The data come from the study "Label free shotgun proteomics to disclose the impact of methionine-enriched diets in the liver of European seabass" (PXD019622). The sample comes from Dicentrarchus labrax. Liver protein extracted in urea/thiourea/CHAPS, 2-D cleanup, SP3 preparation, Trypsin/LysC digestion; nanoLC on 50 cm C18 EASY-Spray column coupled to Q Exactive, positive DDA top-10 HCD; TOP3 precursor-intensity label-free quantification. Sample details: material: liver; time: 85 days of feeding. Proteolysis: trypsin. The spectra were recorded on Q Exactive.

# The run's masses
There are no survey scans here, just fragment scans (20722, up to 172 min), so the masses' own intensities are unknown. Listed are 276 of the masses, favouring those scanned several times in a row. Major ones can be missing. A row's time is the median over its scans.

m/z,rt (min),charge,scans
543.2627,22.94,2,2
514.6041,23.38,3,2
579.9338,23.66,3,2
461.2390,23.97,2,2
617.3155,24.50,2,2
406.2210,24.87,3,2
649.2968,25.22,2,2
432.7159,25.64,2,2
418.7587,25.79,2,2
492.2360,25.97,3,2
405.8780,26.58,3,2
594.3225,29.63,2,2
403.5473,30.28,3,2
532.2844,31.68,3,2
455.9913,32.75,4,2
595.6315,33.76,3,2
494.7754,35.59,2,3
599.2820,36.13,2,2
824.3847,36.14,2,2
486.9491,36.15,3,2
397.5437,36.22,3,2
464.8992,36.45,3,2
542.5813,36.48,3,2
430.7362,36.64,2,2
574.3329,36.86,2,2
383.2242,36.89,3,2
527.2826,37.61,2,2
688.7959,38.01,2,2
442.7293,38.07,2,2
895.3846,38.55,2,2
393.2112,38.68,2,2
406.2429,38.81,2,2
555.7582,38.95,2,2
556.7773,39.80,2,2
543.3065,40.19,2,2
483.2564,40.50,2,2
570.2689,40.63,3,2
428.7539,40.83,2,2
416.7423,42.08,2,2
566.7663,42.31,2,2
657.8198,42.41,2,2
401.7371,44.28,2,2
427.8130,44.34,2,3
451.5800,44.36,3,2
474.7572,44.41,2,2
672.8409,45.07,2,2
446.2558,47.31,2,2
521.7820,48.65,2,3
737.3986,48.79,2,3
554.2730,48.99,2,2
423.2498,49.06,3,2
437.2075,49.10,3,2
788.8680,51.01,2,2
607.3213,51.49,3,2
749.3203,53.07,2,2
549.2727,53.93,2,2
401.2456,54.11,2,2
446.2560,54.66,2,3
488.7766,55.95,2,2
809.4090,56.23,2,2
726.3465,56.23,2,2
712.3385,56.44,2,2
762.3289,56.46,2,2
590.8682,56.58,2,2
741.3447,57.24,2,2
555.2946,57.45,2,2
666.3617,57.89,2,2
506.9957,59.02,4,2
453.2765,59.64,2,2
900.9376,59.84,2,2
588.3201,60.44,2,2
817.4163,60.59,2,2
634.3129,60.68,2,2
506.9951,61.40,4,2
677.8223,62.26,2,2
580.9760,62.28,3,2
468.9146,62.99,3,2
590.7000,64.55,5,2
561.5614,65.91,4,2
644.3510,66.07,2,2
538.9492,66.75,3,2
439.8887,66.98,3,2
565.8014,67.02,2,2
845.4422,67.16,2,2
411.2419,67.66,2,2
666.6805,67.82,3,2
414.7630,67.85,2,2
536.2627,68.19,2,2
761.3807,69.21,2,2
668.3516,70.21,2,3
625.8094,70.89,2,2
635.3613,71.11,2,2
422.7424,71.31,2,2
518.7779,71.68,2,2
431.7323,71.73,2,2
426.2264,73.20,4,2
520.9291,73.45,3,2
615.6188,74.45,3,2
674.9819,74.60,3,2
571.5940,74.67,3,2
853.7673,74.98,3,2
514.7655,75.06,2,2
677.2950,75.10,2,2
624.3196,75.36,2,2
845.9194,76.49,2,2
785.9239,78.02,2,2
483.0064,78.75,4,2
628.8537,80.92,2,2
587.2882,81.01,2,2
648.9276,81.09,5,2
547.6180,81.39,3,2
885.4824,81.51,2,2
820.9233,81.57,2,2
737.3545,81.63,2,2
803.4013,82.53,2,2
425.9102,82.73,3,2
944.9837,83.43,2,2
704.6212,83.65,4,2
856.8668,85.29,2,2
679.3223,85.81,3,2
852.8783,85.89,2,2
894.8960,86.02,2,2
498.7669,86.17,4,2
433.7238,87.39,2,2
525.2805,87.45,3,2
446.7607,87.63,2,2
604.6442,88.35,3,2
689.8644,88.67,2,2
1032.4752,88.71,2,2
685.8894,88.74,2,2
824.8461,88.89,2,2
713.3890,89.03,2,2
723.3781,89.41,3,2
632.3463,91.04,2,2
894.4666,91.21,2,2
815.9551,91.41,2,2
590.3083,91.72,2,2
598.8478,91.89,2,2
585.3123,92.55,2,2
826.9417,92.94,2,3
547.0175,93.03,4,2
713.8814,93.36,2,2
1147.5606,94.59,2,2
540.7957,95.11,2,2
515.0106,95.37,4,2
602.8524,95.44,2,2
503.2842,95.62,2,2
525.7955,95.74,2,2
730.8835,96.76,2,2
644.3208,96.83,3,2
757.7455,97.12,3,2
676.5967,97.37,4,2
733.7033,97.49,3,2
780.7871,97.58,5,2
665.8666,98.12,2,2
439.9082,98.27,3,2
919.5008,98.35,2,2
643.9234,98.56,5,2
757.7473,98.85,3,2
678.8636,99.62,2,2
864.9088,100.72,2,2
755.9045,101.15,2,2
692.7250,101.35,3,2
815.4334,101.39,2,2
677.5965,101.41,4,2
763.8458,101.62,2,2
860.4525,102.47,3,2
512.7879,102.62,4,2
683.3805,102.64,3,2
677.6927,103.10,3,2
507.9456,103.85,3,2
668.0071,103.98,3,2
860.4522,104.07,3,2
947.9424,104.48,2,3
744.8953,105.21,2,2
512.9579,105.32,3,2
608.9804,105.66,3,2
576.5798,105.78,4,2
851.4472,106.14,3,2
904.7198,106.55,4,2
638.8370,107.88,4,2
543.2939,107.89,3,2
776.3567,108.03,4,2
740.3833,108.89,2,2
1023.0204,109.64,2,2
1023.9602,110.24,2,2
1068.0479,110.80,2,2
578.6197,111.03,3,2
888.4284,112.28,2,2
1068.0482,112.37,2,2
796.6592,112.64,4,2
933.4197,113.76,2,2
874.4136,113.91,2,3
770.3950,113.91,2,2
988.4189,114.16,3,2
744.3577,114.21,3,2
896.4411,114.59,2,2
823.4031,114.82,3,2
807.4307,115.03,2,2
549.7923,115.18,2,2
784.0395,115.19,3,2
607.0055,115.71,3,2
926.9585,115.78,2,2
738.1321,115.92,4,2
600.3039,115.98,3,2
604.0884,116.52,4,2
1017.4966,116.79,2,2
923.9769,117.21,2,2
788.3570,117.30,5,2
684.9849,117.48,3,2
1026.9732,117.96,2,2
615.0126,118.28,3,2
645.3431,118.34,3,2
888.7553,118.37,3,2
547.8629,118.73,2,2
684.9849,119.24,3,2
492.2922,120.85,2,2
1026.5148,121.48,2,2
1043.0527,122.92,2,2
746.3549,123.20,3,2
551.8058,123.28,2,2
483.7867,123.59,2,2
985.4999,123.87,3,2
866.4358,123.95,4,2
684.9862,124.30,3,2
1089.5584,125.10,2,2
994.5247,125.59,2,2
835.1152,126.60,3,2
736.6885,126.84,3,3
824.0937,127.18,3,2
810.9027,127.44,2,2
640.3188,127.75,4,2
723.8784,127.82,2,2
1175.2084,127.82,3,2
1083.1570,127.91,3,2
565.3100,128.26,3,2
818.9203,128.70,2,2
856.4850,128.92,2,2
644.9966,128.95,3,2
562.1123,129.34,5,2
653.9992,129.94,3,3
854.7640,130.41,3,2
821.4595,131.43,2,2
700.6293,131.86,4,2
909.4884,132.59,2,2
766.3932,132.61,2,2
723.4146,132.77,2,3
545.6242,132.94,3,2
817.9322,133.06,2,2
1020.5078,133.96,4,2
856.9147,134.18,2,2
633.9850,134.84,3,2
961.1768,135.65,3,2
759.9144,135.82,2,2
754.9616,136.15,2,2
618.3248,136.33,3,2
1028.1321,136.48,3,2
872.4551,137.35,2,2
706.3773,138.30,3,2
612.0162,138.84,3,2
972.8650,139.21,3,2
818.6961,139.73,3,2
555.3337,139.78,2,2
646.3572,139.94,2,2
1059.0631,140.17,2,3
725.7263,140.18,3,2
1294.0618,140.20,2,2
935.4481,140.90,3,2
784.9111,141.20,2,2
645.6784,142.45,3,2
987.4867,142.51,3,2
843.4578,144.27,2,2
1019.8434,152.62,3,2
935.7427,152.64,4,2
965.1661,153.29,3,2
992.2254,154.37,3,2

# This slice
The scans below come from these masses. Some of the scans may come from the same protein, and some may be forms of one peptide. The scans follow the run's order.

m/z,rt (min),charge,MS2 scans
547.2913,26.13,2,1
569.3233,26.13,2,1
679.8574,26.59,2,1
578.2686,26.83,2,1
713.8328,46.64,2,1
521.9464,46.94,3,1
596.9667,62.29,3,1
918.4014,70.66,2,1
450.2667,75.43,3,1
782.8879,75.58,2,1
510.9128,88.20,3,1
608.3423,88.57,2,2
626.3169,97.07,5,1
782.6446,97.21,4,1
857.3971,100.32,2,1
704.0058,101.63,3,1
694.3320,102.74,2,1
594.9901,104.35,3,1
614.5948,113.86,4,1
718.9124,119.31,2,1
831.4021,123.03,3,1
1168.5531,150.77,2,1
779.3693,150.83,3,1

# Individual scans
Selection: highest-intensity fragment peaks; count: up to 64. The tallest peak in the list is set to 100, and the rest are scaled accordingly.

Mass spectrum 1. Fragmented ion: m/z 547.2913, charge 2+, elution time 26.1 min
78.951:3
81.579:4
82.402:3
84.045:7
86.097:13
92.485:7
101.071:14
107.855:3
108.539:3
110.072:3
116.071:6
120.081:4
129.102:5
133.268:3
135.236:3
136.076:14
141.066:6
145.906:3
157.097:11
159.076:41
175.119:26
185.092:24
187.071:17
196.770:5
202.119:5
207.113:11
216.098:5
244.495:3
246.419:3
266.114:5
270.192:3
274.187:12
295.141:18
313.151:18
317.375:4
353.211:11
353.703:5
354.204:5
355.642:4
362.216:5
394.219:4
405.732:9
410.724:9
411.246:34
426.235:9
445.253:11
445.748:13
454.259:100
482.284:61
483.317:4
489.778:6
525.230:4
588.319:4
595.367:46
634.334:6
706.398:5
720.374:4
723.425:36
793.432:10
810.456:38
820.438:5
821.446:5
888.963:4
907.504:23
Assigned peaks:
84.045,immonium Q-NH3
86.097,immonium L/I
101.071,immonium Q
110.072,immonium H
157.097,int PS-CO
159.076,a2
175.119,y1
185.092,int PS
187.071,b2
216.098,int SQ
266.114,b3-H2O
274.187,y2
295.141,int PSQ-H2O
313.151,int PSQ
353.703,y6-NH3(2+)
362.216,y6(2+)
394.219,y3-NH3
405.732,y7(2+)
411.246,y3
426.235,int PSQL
445.253,y8-H2O(2+)
445.748,y8-NH3(2+)
454.259,y8(2+)
482.284,y4
489.778,y9(2+)
595.367,y5
634.334,int PSQLAH
706.398,y6-NH3
723.425,y6
793.432,y7-NH3
810.456,y7
907.504,y8
Peptide: DAPSQLAHVR, 99%
Source protein: Apolipoprotein A-I (LOC127362115, A0A8P4GDQ8)

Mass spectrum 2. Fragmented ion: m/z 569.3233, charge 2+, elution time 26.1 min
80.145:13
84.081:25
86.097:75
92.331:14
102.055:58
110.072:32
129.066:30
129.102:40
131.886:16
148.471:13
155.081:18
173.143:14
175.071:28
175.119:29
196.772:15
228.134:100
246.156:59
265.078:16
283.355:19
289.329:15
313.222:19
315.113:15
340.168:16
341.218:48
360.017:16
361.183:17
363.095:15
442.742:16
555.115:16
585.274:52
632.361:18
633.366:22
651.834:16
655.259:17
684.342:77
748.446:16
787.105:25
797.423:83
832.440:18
Assigned peaks:
86.097,immonium L/I
110.072,immonium H
129.066,b2
175.119,y1
228.134,b3
246.156,y2
313.222,a4
341.218,b4
361.183,y3
585.274,y5
684.342,y6
797.423,y7
Peptide: GAVIIVSHDAR, 99%
Source protein: ATP-binding cassette sub-family F member 1 (abcf1, A0A8P4KAD4)

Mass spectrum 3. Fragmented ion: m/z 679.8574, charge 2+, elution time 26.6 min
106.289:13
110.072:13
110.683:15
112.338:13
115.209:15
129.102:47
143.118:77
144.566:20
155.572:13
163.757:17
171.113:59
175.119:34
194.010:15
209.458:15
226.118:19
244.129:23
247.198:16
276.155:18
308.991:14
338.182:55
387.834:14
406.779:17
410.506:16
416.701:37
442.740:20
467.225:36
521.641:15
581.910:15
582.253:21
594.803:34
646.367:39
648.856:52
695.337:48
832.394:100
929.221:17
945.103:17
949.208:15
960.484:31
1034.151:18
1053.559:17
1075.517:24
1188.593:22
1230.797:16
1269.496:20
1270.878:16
Assigned peaks:
110.072,immonium H
143.118,a2
171.113,b2
175.119,y1
244.129,int DK
338.182,y2
416.701,y6(2+)
467.225,y3
582.253,y4
594.803,y9(2+)
646.367,b6-H2O
695.337,y5
832.394,y6
960.484,y7
1075.517,y8
1188.593,y9
Peptide: AVIDKHIDEYR, 99%
Source protein: Apolipoprotein A-I (LOC127362115, A0A8P4GDQ8)

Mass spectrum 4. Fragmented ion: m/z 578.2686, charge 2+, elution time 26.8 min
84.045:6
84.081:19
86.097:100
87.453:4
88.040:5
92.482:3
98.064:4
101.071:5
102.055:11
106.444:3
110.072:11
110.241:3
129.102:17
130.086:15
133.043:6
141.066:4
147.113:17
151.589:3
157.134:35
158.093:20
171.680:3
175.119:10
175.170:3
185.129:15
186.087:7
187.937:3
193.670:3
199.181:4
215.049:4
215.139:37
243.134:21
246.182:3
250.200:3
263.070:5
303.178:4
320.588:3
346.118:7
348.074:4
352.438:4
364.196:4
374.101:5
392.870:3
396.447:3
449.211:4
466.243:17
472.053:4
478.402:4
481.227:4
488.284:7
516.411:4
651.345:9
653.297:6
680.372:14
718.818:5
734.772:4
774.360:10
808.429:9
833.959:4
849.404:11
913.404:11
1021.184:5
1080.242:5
Assigned peaks:
84.045,immonium E-H2O
84.081,immonium K-NH3
86.097,immonium L/I
88.040,immonium D
101.071,immonium Q
102.055,immonium E
129.102,y1-H2O
130.086,y1-NH3
147.113,y1
215.139,a2
243.134,b2
246.182,y2
488.284,y4
651.345,y5
849.404,y7-CH4SO
913.404,y7
Peptide: LEDM[+15.9949]YNQVK, 95%
Source protein: Apolipoprotein A-I (LOC127362115, A0A8P4GDQ8)

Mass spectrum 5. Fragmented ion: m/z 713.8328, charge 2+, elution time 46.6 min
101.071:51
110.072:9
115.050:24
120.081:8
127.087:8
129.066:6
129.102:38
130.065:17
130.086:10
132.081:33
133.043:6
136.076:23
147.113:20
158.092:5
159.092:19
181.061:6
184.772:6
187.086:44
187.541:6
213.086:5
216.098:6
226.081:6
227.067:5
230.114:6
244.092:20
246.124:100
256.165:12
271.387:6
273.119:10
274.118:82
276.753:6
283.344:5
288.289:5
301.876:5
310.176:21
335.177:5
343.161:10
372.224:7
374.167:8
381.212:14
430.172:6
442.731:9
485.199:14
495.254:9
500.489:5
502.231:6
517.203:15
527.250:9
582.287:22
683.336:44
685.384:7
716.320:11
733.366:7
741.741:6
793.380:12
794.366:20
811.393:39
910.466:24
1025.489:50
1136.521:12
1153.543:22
Assigned peaks:
101.071,immonium Q
129.102,y1-H2O
130.086,y1-NH3
136.076,immonium Y
147.113,y1
159.092,immonium W
216.098,int QD-CO
230.114,int QT
244.092,int QD
246.124,a2
273.119,int SNA
274.118,b2
310.176,y2
343.161,int QDV
374.167,int TSNA
381.212,y3
430.172,int WQD
495.254,y4
517.203,b4
582.287,y5
683.336,y6
793.380,y7-H2O
794.366,y7-NH3
811.393,y7
910.466,y8
1025.489,y9
1136.521,y10-NH3
1153.543,y10
Peptide: SWQDVQTSNAYK, 99%
Source protein: Tpd52 like 2b (tpd52l2b, A0A8C4DNJ7)

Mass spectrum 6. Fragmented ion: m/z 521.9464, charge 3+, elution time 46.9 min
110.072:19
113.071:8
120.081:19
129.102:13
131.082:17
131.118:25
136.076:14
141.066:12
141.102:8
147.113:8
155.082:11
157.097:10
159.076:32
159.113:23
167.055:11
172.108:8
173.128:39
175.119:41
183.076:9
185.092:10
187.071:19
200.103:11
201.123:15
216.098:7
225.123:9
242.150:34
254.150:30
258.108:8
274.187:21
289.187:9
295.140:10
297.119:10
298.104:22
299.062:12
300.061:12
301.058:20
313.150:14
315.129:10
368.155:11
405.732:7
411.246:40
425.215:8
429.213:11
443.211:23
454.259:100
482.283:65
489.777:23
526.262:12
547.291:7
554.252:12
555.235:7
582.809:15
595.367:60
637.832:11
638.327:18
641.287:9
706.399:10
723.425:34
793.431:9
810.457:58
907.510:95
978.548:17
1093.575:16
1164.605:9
Compared with scan 1, this peptide measures about 470.25 Da heavier. The peaks in common include scan 1's y4, y5, y6, y7, y7(2+), y8, y8(2+) and y9(2+).
Assigned peaks:
110.072,immonium H
131.082,a2
141.066,b2-H2O
157.097,int PS-CO
159.076,b2
172.108,int QA-CO
173.128,int SL-CO
175.119,y1
185.092,int PS
187.071,int AD
200.103,int QA
201.123,int SL
216.098,int SQ
242.150,int LQ
254.150,b3-H2O
258.108,int ADA
274.187,y2
295.140,int PSQ-H2O
313.150,int PSQ
315.129,int QAD
405.732,y7(2+)
411.246,y3
454.259,y8(2+)
482.283,y4
489.777,y9(2+)
547.291,y10(2+)
582.809,y11(2+)
595.367,y5
637.832,y12-H2O(2+)
638.327,y12-NH3(2+)
706.399,y6-NH3
723.425,y6
793.431,y7-NH3
810.457,y7
907.510,y8
978.548,y9
1093.575,y10
1164.605,y11
Peptide: ASLQADAPSQLAHVR, 99%
Source protein: Apolipoprotein A-I (LOC127362115, A0A8P4GDQ8)

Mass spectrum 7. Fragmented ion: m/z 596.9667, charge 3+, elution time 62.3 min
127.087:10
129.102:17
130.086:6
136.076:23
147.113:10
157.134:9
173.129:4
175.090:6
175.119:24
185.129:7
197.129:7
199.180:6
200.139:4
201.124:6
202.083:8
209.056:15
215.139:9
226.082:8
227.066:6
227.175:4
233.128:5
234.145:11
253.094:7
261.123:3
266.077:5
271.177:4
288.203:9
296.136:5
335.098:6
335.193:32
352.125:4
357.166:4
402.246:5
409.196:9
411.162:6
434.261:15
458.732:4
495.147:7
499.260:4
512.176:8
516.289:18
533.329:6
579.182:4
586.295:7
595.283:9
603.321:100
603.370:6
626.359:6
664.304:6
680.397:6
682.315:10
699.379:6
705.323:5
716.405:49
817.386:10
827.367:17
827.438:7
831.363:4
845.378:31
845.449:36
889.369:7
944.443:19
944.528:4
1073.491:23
Assigned peaks:
136.076,immonium Y
157.134,a2
173.129,int IS-CO
175.119,y1
185.129,b2
201.124,int IS
202.083,int SN
253.094,int HD
271.177,y2-NH3
288.203,y2
296.136,int SAH
402.246,y3
411.162,int SAHD
499.260,y4-NH3
516.289,y4
586.295,y5-NH3
595.283,b6
603.321,y5
664.304,b7-H2O
682.315,b7
699.379,y6-NH3
716.405,y6
817.386,a8
827.367,b8-H2O
827.438,y7-H2O
845.378,b8
845.449,y7
944.443,b9
1073.491,b10
Peptide: LASAHDSYVEISNNLR, 99%
Source protein: Programmed cell death 6-interacting protein (pdcd6ip, A0A8P4KID1)

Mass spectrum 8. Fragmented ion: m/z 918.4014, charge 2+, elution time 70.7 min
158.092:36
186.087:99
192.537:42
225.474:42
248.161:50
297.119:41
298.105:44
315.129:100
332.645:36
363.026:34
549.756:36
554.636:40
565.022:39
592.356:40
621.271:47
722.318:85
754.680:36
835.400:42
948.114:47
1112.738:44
Assigned peaks:
158.092,a2
186.087,b2
248.161,y2
297.119,b3-H2O
298.105,b3-NH3
315.129,b3
621.271,y5
722.318,y6
835.400,y7
Peptide: NAEEAGDQWLTEEDTK, 90%
Source protein: Endoplasmic reticulum lectin (A0A8C4DPX9)

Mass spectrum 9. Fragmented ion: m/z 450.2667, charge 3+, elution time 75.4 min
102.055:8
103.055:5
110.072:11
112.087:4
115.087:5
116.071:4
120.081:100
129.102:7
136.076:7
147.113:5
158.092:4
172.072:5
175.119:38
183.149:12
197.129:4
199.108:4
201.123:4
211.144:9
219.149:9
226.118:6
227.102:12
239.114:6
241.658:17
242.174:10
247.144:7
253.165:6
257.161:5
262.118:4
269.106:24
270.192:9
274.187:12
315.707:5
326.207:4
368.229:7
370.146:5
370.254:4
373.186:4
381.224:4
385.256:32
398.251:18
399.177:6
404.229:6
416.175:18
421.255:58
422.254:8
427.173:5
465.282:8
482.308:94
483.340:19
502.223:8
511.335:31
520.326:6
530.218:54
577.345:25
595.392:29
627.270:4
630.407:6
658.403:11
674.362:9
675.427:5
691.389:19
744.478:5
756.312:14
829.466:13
Assigned peaks:
112.087,immonium R-NH3
120.081,immonium F
158.092,y1-NH3
172.072,int NG
175.119,y1
219.149,int VF-CO
247.144,int VF
253.165,b2-NH3
257.161,y2-NH3
262.118,int FN
270.192,b2
274.187,y2
370.254,a3
381.224,b3-NH3
398.251,b3
404.229,y3-NH3
421.255,y3
483.340,a4
511.335,b4
520.326,y4
577.345,y5
630.407,a5
658.403,b5
674.362,y6-NH3
691.389,y6
829.466,b7
Peptide: LRQIFNGVFVR, 99%
Source protein: Large ribosomal subunit protein uL30 (RL7, E6ZIM6)
Looks chimeric with: MHFNPELPPLR, 3+, precursor 450.90. Ions: b2 269.106, y3 385.256, b3 416.175, y4 482.308, b4 530.218, y5 595.392, b5 627.270, b6 756.312

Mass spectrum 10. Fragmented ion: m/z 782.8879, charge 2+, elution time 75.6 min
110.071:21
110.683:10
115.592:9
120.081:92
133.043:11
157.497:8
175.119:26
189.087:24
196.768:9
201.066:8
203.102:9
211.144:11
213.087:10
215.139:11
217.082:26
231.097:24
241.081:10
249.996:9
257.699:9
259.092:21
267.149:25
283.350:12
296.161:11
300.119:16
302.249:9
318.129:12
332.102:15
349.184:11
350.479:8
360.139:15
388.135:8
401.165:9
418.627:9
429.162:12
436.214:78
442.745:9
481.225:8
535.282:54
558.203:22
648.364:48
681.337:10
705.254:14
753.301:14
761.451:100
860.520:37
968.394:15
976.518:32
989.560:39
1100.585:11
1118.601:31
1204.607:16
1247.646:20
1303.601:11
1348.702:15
Assigned peaks:
175.119,y1
189.087,a2
203.102,int ET-CO
213.087,int ET-H2O
217.082,b2
231.097,int ET
241.081,int EE-H2O
259.092,int EE
300.119,b3-H2O
318.129,b3
349.184,y3
360.139,int ETE
388.135,int EEE
429.162,b4-H2O
436.214,y4
535.282,y5
558.203,b5-H2O
648.364,y6
705.254,b6
761.451,y7
860.520,y8
989.560,y9
1100.585,y10-H2O
1118.601,y10
1247.646,y11
1348.702,y12
Peptide: SETEEEVLLVSSSR, 99%
Source protein: diphosphoinositol-polyphosphate diphosphatase (nudt3b, A0A8C4E644)

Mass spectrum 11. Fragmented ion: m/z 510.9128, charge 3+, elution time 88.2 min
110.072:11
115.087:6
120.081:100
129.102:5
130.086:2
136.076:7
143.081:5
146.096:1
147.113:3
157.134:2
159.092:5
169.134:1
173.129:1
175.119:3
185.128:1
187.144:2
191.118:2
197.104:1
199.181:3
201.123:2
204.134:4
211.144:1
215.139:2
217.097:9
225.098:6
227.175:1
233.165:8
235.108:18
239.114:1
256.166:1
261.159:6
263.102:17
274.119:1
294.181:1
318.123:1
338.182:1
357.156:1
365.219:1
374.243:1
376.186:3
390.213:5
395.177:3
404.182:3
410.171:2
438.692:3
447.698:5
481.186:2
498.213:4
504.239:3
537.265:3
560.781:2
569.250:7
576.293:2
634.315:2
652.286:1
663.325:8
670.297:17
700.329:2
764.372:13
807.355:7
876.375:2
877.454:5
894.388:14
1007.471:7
Assigned peaks:
120.081,immonium F
129.102,y1-H2O
130.086,y1-NH3
136.076,immonium Y
147.113,y1
157.134,a2
185.128,b2
294.181,y2
365.219,y3
537.265,y5
700.329,y6
Peptide: LANQAADFYGDAFK, 90%
Source protein: Programmed cell death 6-interacting protein (pdcd6ip, A0A8P4KID1)
Looks chimeric with: FDFLLSHTAYC[+57.0215]R, 3+, precursor 510.58. Ions: y1 175.119, b2 263.102, b3 410.171, y3 498.213, y4 569.250, y5 670.297, y6 807.355, y7 894.388, y8 1007.471

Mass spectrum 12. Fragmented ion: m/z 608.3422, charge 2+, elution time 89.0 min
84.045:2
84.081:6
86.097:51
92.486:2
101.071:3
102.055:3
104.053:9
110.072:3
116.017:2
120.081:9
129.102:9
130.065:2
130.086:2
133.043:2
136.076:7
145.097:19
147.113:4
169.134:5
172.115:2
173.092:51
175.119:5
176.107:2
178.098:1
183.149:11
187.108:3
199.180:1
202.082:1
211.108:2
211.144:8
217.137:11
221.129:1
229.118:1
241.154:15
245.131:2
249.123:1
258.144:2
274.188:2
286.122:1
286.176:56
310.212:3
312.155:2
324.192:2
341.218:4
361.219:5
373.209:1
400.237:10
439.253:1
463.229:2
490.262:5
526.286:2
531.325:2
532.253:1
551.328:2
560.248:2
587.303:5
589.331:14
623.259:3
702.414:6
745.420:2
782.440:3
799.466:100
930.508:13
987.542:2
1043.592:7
Assigned peaks:
84.045,immonium E-H2O
86.097,immonium L/I
102.055,immonium E
104.053,immonium M
145.097,a2
173.092,b2
175.119,y1
183.149,int PI-CO
187.108,int SV
211.108,int VE-H2O
211.144,int PI
217.137,int LM-CO
229.118,int VE
245.131,int LM
274.188,y2
286.176,b3
310.212,int PIV
361.219,y3
400.237,y7(2+)
439.253,int PIVE
490.262,y4
526.286,int PIVES
589.331,y5
702.414,y6
782.440,y7-NH3
799.466,y7
930.508,y8
1043.592,y9
Peptide: TALMPIVESVR, 99%
Source protein: Apolipoprotein A-I (LOC127362115, A0A8P4GDQ8)

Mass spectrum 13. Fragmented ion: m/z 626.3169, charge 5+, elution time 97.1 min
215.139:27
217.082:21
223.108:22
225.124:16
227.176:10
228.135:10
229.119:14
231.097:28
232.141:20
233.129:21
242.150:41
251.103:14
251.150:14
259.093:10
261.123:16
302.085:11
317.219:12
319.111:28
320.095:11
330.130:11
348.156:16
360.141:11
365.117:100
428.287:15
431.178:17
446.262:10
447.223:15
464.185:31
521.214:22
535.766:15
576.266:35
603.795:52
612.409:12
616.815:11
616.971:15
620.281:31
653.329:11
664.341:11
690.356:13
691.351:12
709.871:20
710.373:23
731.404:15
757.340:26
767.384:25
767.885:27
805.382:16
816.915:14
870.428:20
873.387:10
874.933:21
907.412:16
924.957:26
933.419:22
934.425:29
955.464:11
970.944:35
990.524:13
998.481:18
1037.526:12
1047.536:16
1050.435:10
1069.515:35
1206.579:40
Assigned peaks:
225.124,b2-NH3
232.141,y2
242.150,b2
330.130,int DVD
360.141,int TEE
431.178,int TDVD
521.214,y4
603.795,y10(2+)
616.971,y16(3+)
620.281,y5
653.329,y11(2+)
690.356,b6-H2O
709.871,y12(2+)
710.373,y12(2+) iso1
757.340,y6
767.384,y13(2+)
767.885,y13(2+) iso1
816.915,y14(2+)
870.428,y7
924.957,y16(2+)
998.481,y8
1037.526,b9
1069.515,y9
1206.579,y10
Peptide: LQVEHTVTEEITDVDLVHAQLHVC[+57.0215]EGR, 99%
Source protein: Pyruvate carboxylase (LOC127379184, A0A8C4HME9)

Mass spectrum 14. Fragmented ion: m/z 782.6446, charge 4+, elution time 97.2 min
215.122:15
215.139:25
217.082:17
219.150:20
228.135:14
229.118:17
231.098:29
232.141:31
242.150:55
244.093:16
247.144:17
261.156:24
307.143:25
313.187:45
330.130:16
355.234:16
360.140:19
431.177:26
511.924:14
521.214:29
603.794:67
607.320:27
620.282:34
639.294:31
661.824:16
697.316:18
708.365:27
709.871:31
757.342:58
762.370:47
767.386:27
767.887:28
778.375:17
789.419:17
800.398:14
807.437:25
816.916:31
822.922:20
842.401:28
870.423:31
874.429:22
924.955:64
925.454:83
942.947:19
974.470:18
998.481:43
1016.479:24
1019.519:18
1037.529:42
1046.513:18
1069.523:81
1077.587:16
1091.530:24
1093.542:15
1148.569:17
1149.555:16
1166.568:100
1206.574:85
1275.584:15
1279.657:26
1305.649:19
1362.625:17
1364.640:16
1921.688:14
Same neutral mass as scan 13, in a different charge state and at about the same time. Shared peaks include that scan's y8, y9, y10, y10(2+), y12(2+), y13(2+), y14(2+) and y16(2+).
Assigned peaks:
215.139,int IT
217.082,int TD
228.135,int QV
229.118,int VE
231.098,int TE
232.141,y2
242.150,b2
313.187,int AQL
330.130,int DVD
360.140,int TEE
431.177,int TDVD
511.924,y13(3+)
521.214,y4
603.794,y10(2+)
607.320,b5
620.282,y5
708.365,b6
709.871,y12(2+)
757.342,y6
767.386,y13(2+)
767.887,y13(2+) iso1
789.419,b7-H2O
807.437,b7
816.916,y14(2+)
870.423,y7
874.429,y15(2+)
924.955,y16(2+)
925.454,y16(2+) iso1
998.481,y8
1019.519,b9-H2O
1037.529,b9
1069.523,y9
1148.569,b10-H2O
1166.568,b10
1206.574,y10
1279.657,b11
1305.649,y11
Peptide: LQVEHTVTEEITDVDLVHAQLHVC[+57.0215]EGR, 99%
Source protein: Pyruvate carboxylase (LOC127379184, A0A8C4HME9)

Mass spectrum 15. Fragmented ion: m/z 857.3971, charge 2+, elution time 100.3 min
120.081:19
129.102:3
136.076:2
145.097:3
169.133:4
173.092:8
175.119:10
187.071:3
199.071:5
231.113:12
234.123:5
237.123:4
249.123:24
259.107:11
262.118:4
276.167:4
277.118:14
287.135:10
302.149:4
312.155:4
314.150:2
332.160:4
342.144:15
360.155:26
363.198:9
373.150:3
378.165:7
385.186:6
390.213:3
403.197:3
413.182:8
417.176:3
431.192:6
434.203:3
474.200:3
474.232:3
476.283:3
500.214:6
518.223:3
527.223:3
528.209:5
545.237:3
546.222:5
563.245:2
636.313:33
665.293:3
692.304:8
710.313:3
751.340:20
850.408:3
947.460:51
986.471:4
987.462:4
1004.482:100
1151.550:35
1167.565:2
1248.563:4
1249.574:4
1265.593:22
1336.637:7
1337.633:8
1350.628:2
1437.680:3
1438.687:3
Assigned peaks:
120.081,immonium F
145.097,int TA-CO
173.092,int TA
175.119,y1
234.123,int NF-CO
249.123,a2
259.107,b2-H2O
262.118,int NF
276.167,y2
277.118,b2
287.135,int TAN
302.149,int FGP
312.155,int PVD
360.155,b3-H2O
363.198,y3
378.165,b3
431.192,b4-H2O
434.203,int FTAN
474.232,y8(2+)
476.283,y4
545.237,b5-H2O
546.222,b5-NH3
563.245,b5
636.313,y5
692.304,b6-H2O
710.313,b6
751.340,y6
850.408,y7
947.460,y8
986.471,y9-H2O
987.462,y9-NH3
1004.482,y9
1151.550,y10
1248.563,y11-NH3
1249.574,y11-NH3 iso1
1265.593,y11
1336.637,y12
1337.633,y12 iso1
1437.680,y13
1438.687,y13 iso1
Peptide: EFTANFGPVDC[+57.0215]LSTR, 99%
Source protein: Pyruvate carboxylase (LOC127379184, A0A8C4HME9)

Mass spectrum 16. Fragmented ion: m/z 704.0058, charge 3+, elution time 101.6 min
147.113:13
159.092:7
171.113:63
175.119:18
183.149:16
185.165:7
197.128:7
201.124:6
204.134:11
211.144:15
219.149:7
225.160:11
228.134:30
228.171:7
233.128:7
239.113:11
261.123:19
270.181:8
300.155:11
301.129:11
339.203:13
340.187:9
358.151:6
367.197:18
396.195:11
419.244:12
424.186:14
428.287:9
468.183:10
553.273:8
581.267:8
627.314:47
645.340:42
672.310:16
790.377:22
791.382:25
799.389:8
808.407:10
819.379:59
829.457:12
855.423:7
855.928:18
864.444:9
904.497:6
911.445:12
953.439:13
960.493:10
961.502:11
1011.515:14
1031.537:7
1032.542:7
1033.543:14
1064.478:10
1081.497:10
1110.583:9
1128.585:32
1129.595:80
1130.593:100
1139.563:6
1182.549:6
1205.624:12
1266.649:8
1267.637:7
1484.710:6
Assigned peaks:
147.113,y1
204.134,y2
301.129,b2
339.203,int PLQ
358.151,b3
367.197,y3
424.186,int YYP
627.314,y5
672.310,b7
790.377,y6
791.382,a8
819.379,b8
953.439,y7
1064.478,y8-NH3
1081.497,y8
1139.563,b11-H2O
Peptide: YHGISGGFPLQYYPYYGK, 99%
Source protein: Sodium/potassium-transporting ATPase subunit beta (atp1b1b, A0A8C4GJA0)
Looks chimeric with: VAVQLNDTHPAMAIPELMR, 3+, precursor 702.70. Ions: b2 171.113, y1 175.119, b3 270.181, y3 419.244, y5 645.340, y7 829.457, y9 1031.537, y10 1128.585

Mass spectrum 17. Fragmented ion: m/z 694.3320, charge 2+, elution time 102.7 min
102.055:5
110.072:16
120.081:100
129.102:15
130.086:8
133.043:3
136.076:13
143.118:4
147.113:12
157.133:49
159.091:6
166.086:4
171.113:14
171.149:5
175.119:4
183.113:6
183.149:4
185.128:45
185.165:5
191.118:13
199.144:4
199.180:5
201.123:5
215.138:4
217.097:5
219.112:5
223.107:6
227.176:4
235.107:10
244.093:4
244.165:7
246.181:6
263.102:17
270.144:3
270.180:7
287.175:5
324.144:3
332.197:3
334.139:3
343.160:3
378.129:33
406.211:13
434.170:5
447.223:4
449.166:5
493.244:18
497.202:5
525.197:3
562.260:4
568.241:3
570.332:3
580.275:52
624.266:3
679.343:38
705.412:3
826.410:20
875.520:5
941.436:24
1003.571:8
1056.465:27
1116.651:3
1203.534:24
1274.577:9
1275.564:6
Assigned peaks:
120.081,immonium F
129.102,y1-H2O
130.086,y1-NH3
133.043,immonium C(cam)
147.113,y1
157.133,a2
185.128,b2
191.118,int AF-CO
219.112,int AF
235.107,int FD-CO
246.181,y2
263.102,int FD
332.197,b3
334.139,int AFD
378.129,int FDD
406.211,y3
434.170,int VSSC[+57.0215]
447.223,b4
449.166,int AFDD
493.244,y4
525.197,int FDDF
580.275,y5
679.343,y6
826.410,y7
941.436,y8
1056.465,y9
1203.534,y10
1274.577,y11
Peptide: IAFDDFVSSC[+57.0215]VK, 99%
Source protein: EF-hand domain-containing protein (sri, A0A8P4G3D3)

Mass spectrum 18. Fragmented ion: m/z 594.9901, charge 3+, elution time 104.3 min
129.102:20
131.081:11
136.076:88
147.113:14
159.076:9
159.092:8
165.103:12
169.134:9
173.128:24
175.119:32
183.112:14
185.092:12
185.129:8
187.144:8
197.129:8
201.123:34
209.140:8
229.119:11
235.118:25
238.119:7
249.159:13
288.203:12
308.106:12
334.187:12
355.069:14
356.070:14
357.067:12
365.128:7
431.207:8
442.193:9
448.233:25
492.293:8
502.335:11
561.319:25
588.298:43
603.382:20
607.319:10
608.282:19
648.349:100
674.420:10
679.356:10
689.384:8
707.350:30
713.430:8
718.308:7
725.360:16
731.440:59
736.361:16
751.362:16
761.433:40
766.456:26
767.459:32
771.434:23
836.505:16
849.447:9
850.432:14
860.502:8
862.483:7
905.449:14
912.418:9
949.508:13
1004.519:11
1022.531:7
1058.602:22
Assigned peaks:
136.076,immonium Y
169.134,int VP-CO
175.119,y1
197.129,int VP
201.123,a2
229.119,b2
235.118,int PH
288.203,y2
334.187,int PHV
431.207,y3-NH3
448.233,y3
561.319,y4
608.282,b5-H2O
648.349,y5
707.350,b6-H2O
725.360,b6
761.433,y6
860.502,y7
905.449,b8-H2O
1004.519,b9-H2O
1022.531,b9
1058.602,y9
Peptide: EVYPHVPTVISIC[+57.0215]LR, 99%
Source protein: TATA-binding protein interacting (TIP20) domain-containing protein (cand1, A0A8C4HK43)

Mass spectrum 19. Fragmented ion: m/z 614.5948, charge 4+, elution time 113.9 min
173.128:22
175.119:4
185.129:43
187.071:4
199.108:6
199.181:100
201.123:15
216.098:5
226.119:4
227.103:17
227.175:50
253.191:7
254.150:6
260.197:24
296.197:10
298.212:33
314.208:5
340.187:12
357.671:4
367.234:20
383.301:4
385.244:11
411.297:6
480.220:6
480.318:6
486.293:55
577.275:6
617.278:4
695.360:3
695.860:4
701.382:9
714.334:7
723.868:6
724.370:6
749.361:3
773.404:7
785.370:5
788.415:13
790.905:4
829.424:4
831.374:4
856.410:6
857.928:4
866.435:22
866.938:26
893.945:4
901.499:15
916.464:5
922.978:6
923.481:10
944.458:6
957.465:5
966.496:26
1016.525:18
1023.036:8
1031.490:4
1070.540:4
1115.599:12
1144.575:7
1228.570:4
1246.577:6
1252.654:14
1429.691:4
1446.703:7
Assigned peaks:
173.128,int LS-CO
185.129,int LA
187.071,int GE
199.108,int PE-CO
199.181,a2
201.123,int LS
216.098,int SQ
226.119,int QP
227.103,int PE
227.175,b2
260.197,y2
296.197,int LLS-H2O
298.212,b3
314.208,int LLS
340.187,int PEL
383.301,a4
385.244,int ALLS
411.297,b4
486.293,y4
695.360,y12(2+)
695.860,y12(2+) iso1
701.382,y6
723.868,y13(2+)
724.370,y13(2+) iso1
773.404,y14(2+)
788.415,y7
857.928,y16-NH3(2+)
866.435,y16(2+)
866.938,y16(2+) iso1
901.499,y8
922.978,y17(2+)
923.481,y17(2+) iso1
966.496,y18(2+)
1016.525,y9
1023.036,y19(2+)
1115.599,y10
1252.654,y11
Peptide: LLALLSLGEVGHHVDLSSQPELK, 99%
Source protein: TATA-binding protein interacting (TIP20) domain-containing protein (cand1, A0A8C4HK43)

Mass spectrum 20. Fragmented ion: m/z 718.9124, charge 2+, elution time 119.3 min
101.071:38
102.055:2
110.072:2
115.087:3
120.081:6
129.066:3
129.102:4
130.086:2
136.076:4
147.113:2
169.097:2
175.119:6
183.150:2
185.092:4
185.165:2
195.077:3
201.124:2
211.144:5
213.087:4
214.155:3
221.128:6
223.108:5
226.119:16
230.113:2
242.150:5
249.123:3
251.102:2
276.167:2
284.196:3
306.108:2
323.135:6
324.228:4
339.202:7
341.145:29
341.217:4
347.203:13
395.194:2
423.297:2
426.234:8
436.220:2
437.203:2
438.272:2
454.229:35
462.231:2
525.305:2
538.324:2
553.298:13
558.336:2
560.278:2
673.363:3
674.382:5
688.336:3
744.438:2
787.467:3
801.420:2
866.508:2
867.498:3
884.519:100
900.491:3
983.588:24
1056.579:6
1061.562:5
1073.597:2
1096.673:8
Assigned peaks: -
Peptide: unidentified

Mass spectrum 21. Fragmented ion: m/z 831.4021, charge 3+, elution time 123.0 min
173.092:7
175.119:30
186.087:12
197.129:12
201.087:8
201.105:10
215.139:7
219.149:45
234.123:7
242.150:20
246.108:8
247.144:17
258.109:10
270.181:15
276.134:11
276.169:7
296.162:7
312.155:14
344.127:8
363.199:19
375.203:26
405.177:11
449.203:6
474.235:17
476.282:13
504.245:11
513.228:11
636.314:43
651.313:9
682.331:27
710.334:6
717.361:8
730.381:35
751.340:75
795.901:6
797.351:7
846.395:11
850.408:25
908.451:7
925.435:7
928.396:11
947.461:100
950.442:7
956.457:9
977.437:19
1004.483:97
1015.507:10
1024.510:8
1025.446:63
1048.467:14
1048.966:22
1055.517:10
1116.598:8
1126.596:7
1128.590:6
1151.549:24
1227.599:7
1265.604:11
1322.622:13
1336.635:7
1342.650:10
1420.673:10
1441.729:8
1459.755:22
Against scan 15, the neutral mass is about 778.40 Da heavier. Shared peaks include that scan's y6, y7, y8, y8(2+), y9, y10, y11 and y12. Moved by the same mass: that scan's b2 to 1055.517 (b8 here).
Assigned peaks:
173.092,int TA
175.119,y1
186.087,int AN
197.129,int PV
219.149,a2
247.144,b2
258.109,int QE
276.134,int FQ
276.169,y2
312.155,int PVD
363.199,y3
375.203,b3
405.177,int FQE
449.203,int EFTA
474.235,y8(2+)
476.282,y4
504.245,b4
636.314,y5
651.313,b5
710.334,y13-H2O(2+)
751.340,y6
850.408,y7
908.451,b7
947.461,y8
1004.483,y9
1055.517,b8
1151.549,y10
1227.599,b10
1265.604,y11
1336.635,y12
Peptide: VFQEFKEFTANFGPVDC[+57.0215]LSTR, 99%
Source protein: Pyruvate carboxylase (LOC127379184, A0A8C4HME9)

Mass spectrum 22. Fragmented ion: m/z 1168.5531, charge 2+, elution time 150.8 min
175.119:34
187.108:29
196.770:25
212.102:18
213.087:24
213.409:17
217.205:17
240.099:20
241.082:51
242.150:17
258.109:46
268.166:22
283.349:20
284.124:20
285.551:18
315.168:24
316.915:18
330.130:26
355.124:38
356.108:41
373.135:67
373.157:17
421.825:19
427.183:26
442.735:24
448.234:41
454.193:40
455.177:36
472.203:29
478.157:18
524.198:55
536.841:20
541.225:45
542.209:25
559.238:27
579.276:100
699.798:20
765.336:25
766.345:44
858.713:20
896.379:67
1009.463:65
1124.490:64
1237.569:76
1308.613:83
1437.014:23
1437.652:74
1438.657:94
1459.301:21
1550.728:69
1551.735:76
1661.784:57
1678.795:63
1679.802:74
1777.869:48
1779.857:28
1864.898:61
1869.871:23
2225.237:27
Assigned peaks:
175.119,y1
187.108,int VS
240.099,b2-H2O
241.082,b2-NH3
242.150,int QL
258.109,b2
315.168,int SVQ
355.124,b3-H2O
356.108,b3-NH3
373.135,b3
448.234,y3
454.193,b4-H2O
455.177,b4-NH3
472.203,b4
541.225,b5-H2O
542.209,b5-NH3
559.238,b5
579.276,y4
765.336,y6
896.379,y7
1009.463,y8
1124.490,y9
1237.569,y10
1308.613,y11
1437.652,y12
1438.657,y12 iso1
1550.728,y13
1551.735,y13 iso1
1661.784,y14-NH3
1678.795,y14
1679.802,y14 iso1
1777.869,y15
1864.898,y16
Peptide: QEDVSVQLEALDIMADMLC[+57.0215]R, 99%
Source protein: TATA-binding protein interacting (TIP20) domain-containing protein (cand1, A0A8C4HK43)

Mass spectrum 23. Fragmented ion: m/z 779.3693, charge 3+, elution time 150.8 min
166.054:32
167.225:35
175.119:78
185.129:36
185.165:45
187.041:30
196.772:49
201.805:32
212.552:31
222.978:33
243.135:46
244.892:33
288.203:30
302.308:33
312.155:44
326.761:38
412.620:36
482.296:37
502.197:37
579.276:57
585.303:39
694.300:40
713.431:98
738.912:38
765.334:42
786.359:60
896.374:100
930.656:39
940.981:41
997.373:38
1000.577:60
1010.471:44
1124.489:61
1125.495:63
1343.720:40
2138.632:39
Same neutral mass as scan 22, at another charge and at about the same time. The peaks in common include that scan's y1, y4, y6, y7 and y9.
Assigned peaks:
175.119,y1
579.276,y4
694.300,y5
765.334,y6
786.359,b7
896.374,y7
1010.471,b9-H2O
1124.489,y9
1125.495,y9 iso1
Peptide: QEDVSVQLEALDIMADMLC[+57.0215]R, 90%
Source protein: TATA-binding protein interacting (TIP20) domain-containing protein (cand1, A0A8C4HK43)

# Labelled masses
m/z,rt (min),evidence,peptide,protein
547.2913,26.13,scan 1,DAPSQLAHVR,Apolipoprotein A-I (A0A8P4GDQ8)
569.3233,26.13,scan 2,GAVIIVSHDAR,abcf1
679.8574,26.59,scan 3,AVIDKHIDEYR,Apolipoprotein A-I (A0A8P4GDQ8)
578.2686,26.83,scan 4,LEDM[+15.9949]YNQVK,Apolipoprotein A-I (A0A8P4GDQ8)
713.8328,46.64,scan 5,SWQDVQTSNAYK,tpd52l2b
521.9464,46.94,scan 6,ASLQADAPSQLAHVR,Apolipoprotein A-I (A0A8P4GDQ8)
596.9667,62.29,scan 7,LASAHDSYVEISNNLR,pdcd6ip
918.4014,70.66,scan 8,NAEEAGDQWLTEEDTK,Endoplasmic reticulum lectin (A0A8C4DPX9)
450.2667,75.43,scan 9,LRQIFNGVFVR,RL7
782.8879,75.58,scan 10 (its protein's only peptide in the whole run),SETEEEVLLVSSSR,nudt3b (rests on one peptide)
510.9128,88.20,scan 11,LANQAADFYGDAFK,pdcd6ip
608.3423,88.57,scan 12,TALMPIVESVR,Apolipoprotein A-I (A0A8P4GDQ8)
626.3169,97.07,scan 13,LQVEHTVTEEITDVDLVHAQLHVC[+57.0215]EGR,Pyruvate carboxylase (A0A8C4HME9)
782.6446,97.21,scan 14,LQVEHTVTEEITDVDLVHAQLHVC[+57.0215]EGR,Pyruvate carboxylase (A0A8C4HME9)
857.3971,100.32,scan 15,EFTANFGPVDC[+57.0215]LSTR,Pyruvate carboxylase (A0A8C4HME9)
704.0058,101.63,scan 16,YHGISGGFPLQYYPYYGK,atp1b1b
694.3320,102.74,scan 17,IAFDDFVSSC[+57.0215]VK,sri
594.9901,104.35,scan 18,EVYPHVPTVISIC[+57.0215]LR,cand1
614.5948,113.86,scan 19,LLALLSLGEVGHHVDLSSQPELK,cand1
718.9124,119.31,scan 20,unassigned,-
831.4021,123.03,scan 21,VFQEFKEFTANFGPVDC[+57.0215]LSTR,Pyruvate carboxylase (A0A8C4HME9)
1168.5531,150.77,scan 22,QEDVSVQLEALDIMADMLC[+57.0215]R,cand1
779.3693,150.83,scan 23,QEDVSVQLEALDIMADMLC[+57.0215]R,cand1

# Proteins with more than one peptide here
- Scans 1, 3, 4, 6 and 12: 5 peptides of Apolipoprotein A-I (LOC127362115, A0A8P4GDQ8). These scans cover residues 19-33, 70-78, 126-136 and 181-191 of its 263 residues.
- Scans 7 and 11: 2 peptides of Programmed cell death 6-interacting protein (pdcd6ip, A0A8P4KID1). These scans cover residues 215-228 and 660-675 of its 888 residues.
- Scans 13, 14, 15 and 21: 3 peptides of Pyruvate carboxylase (LOC127379184, A0A8C4HME9). These scans cover residues 347-373 and 1034-1054 of its 1197 residues.
- Scans 18, 19, 22 and 23: 3 peptides of TATA-binding protein interacting (TIP20) domain-containing protein (cand1, A0A8C4HK43). These scans cover residues 145-164, 289-303 and 841-863 of its 1234 residues.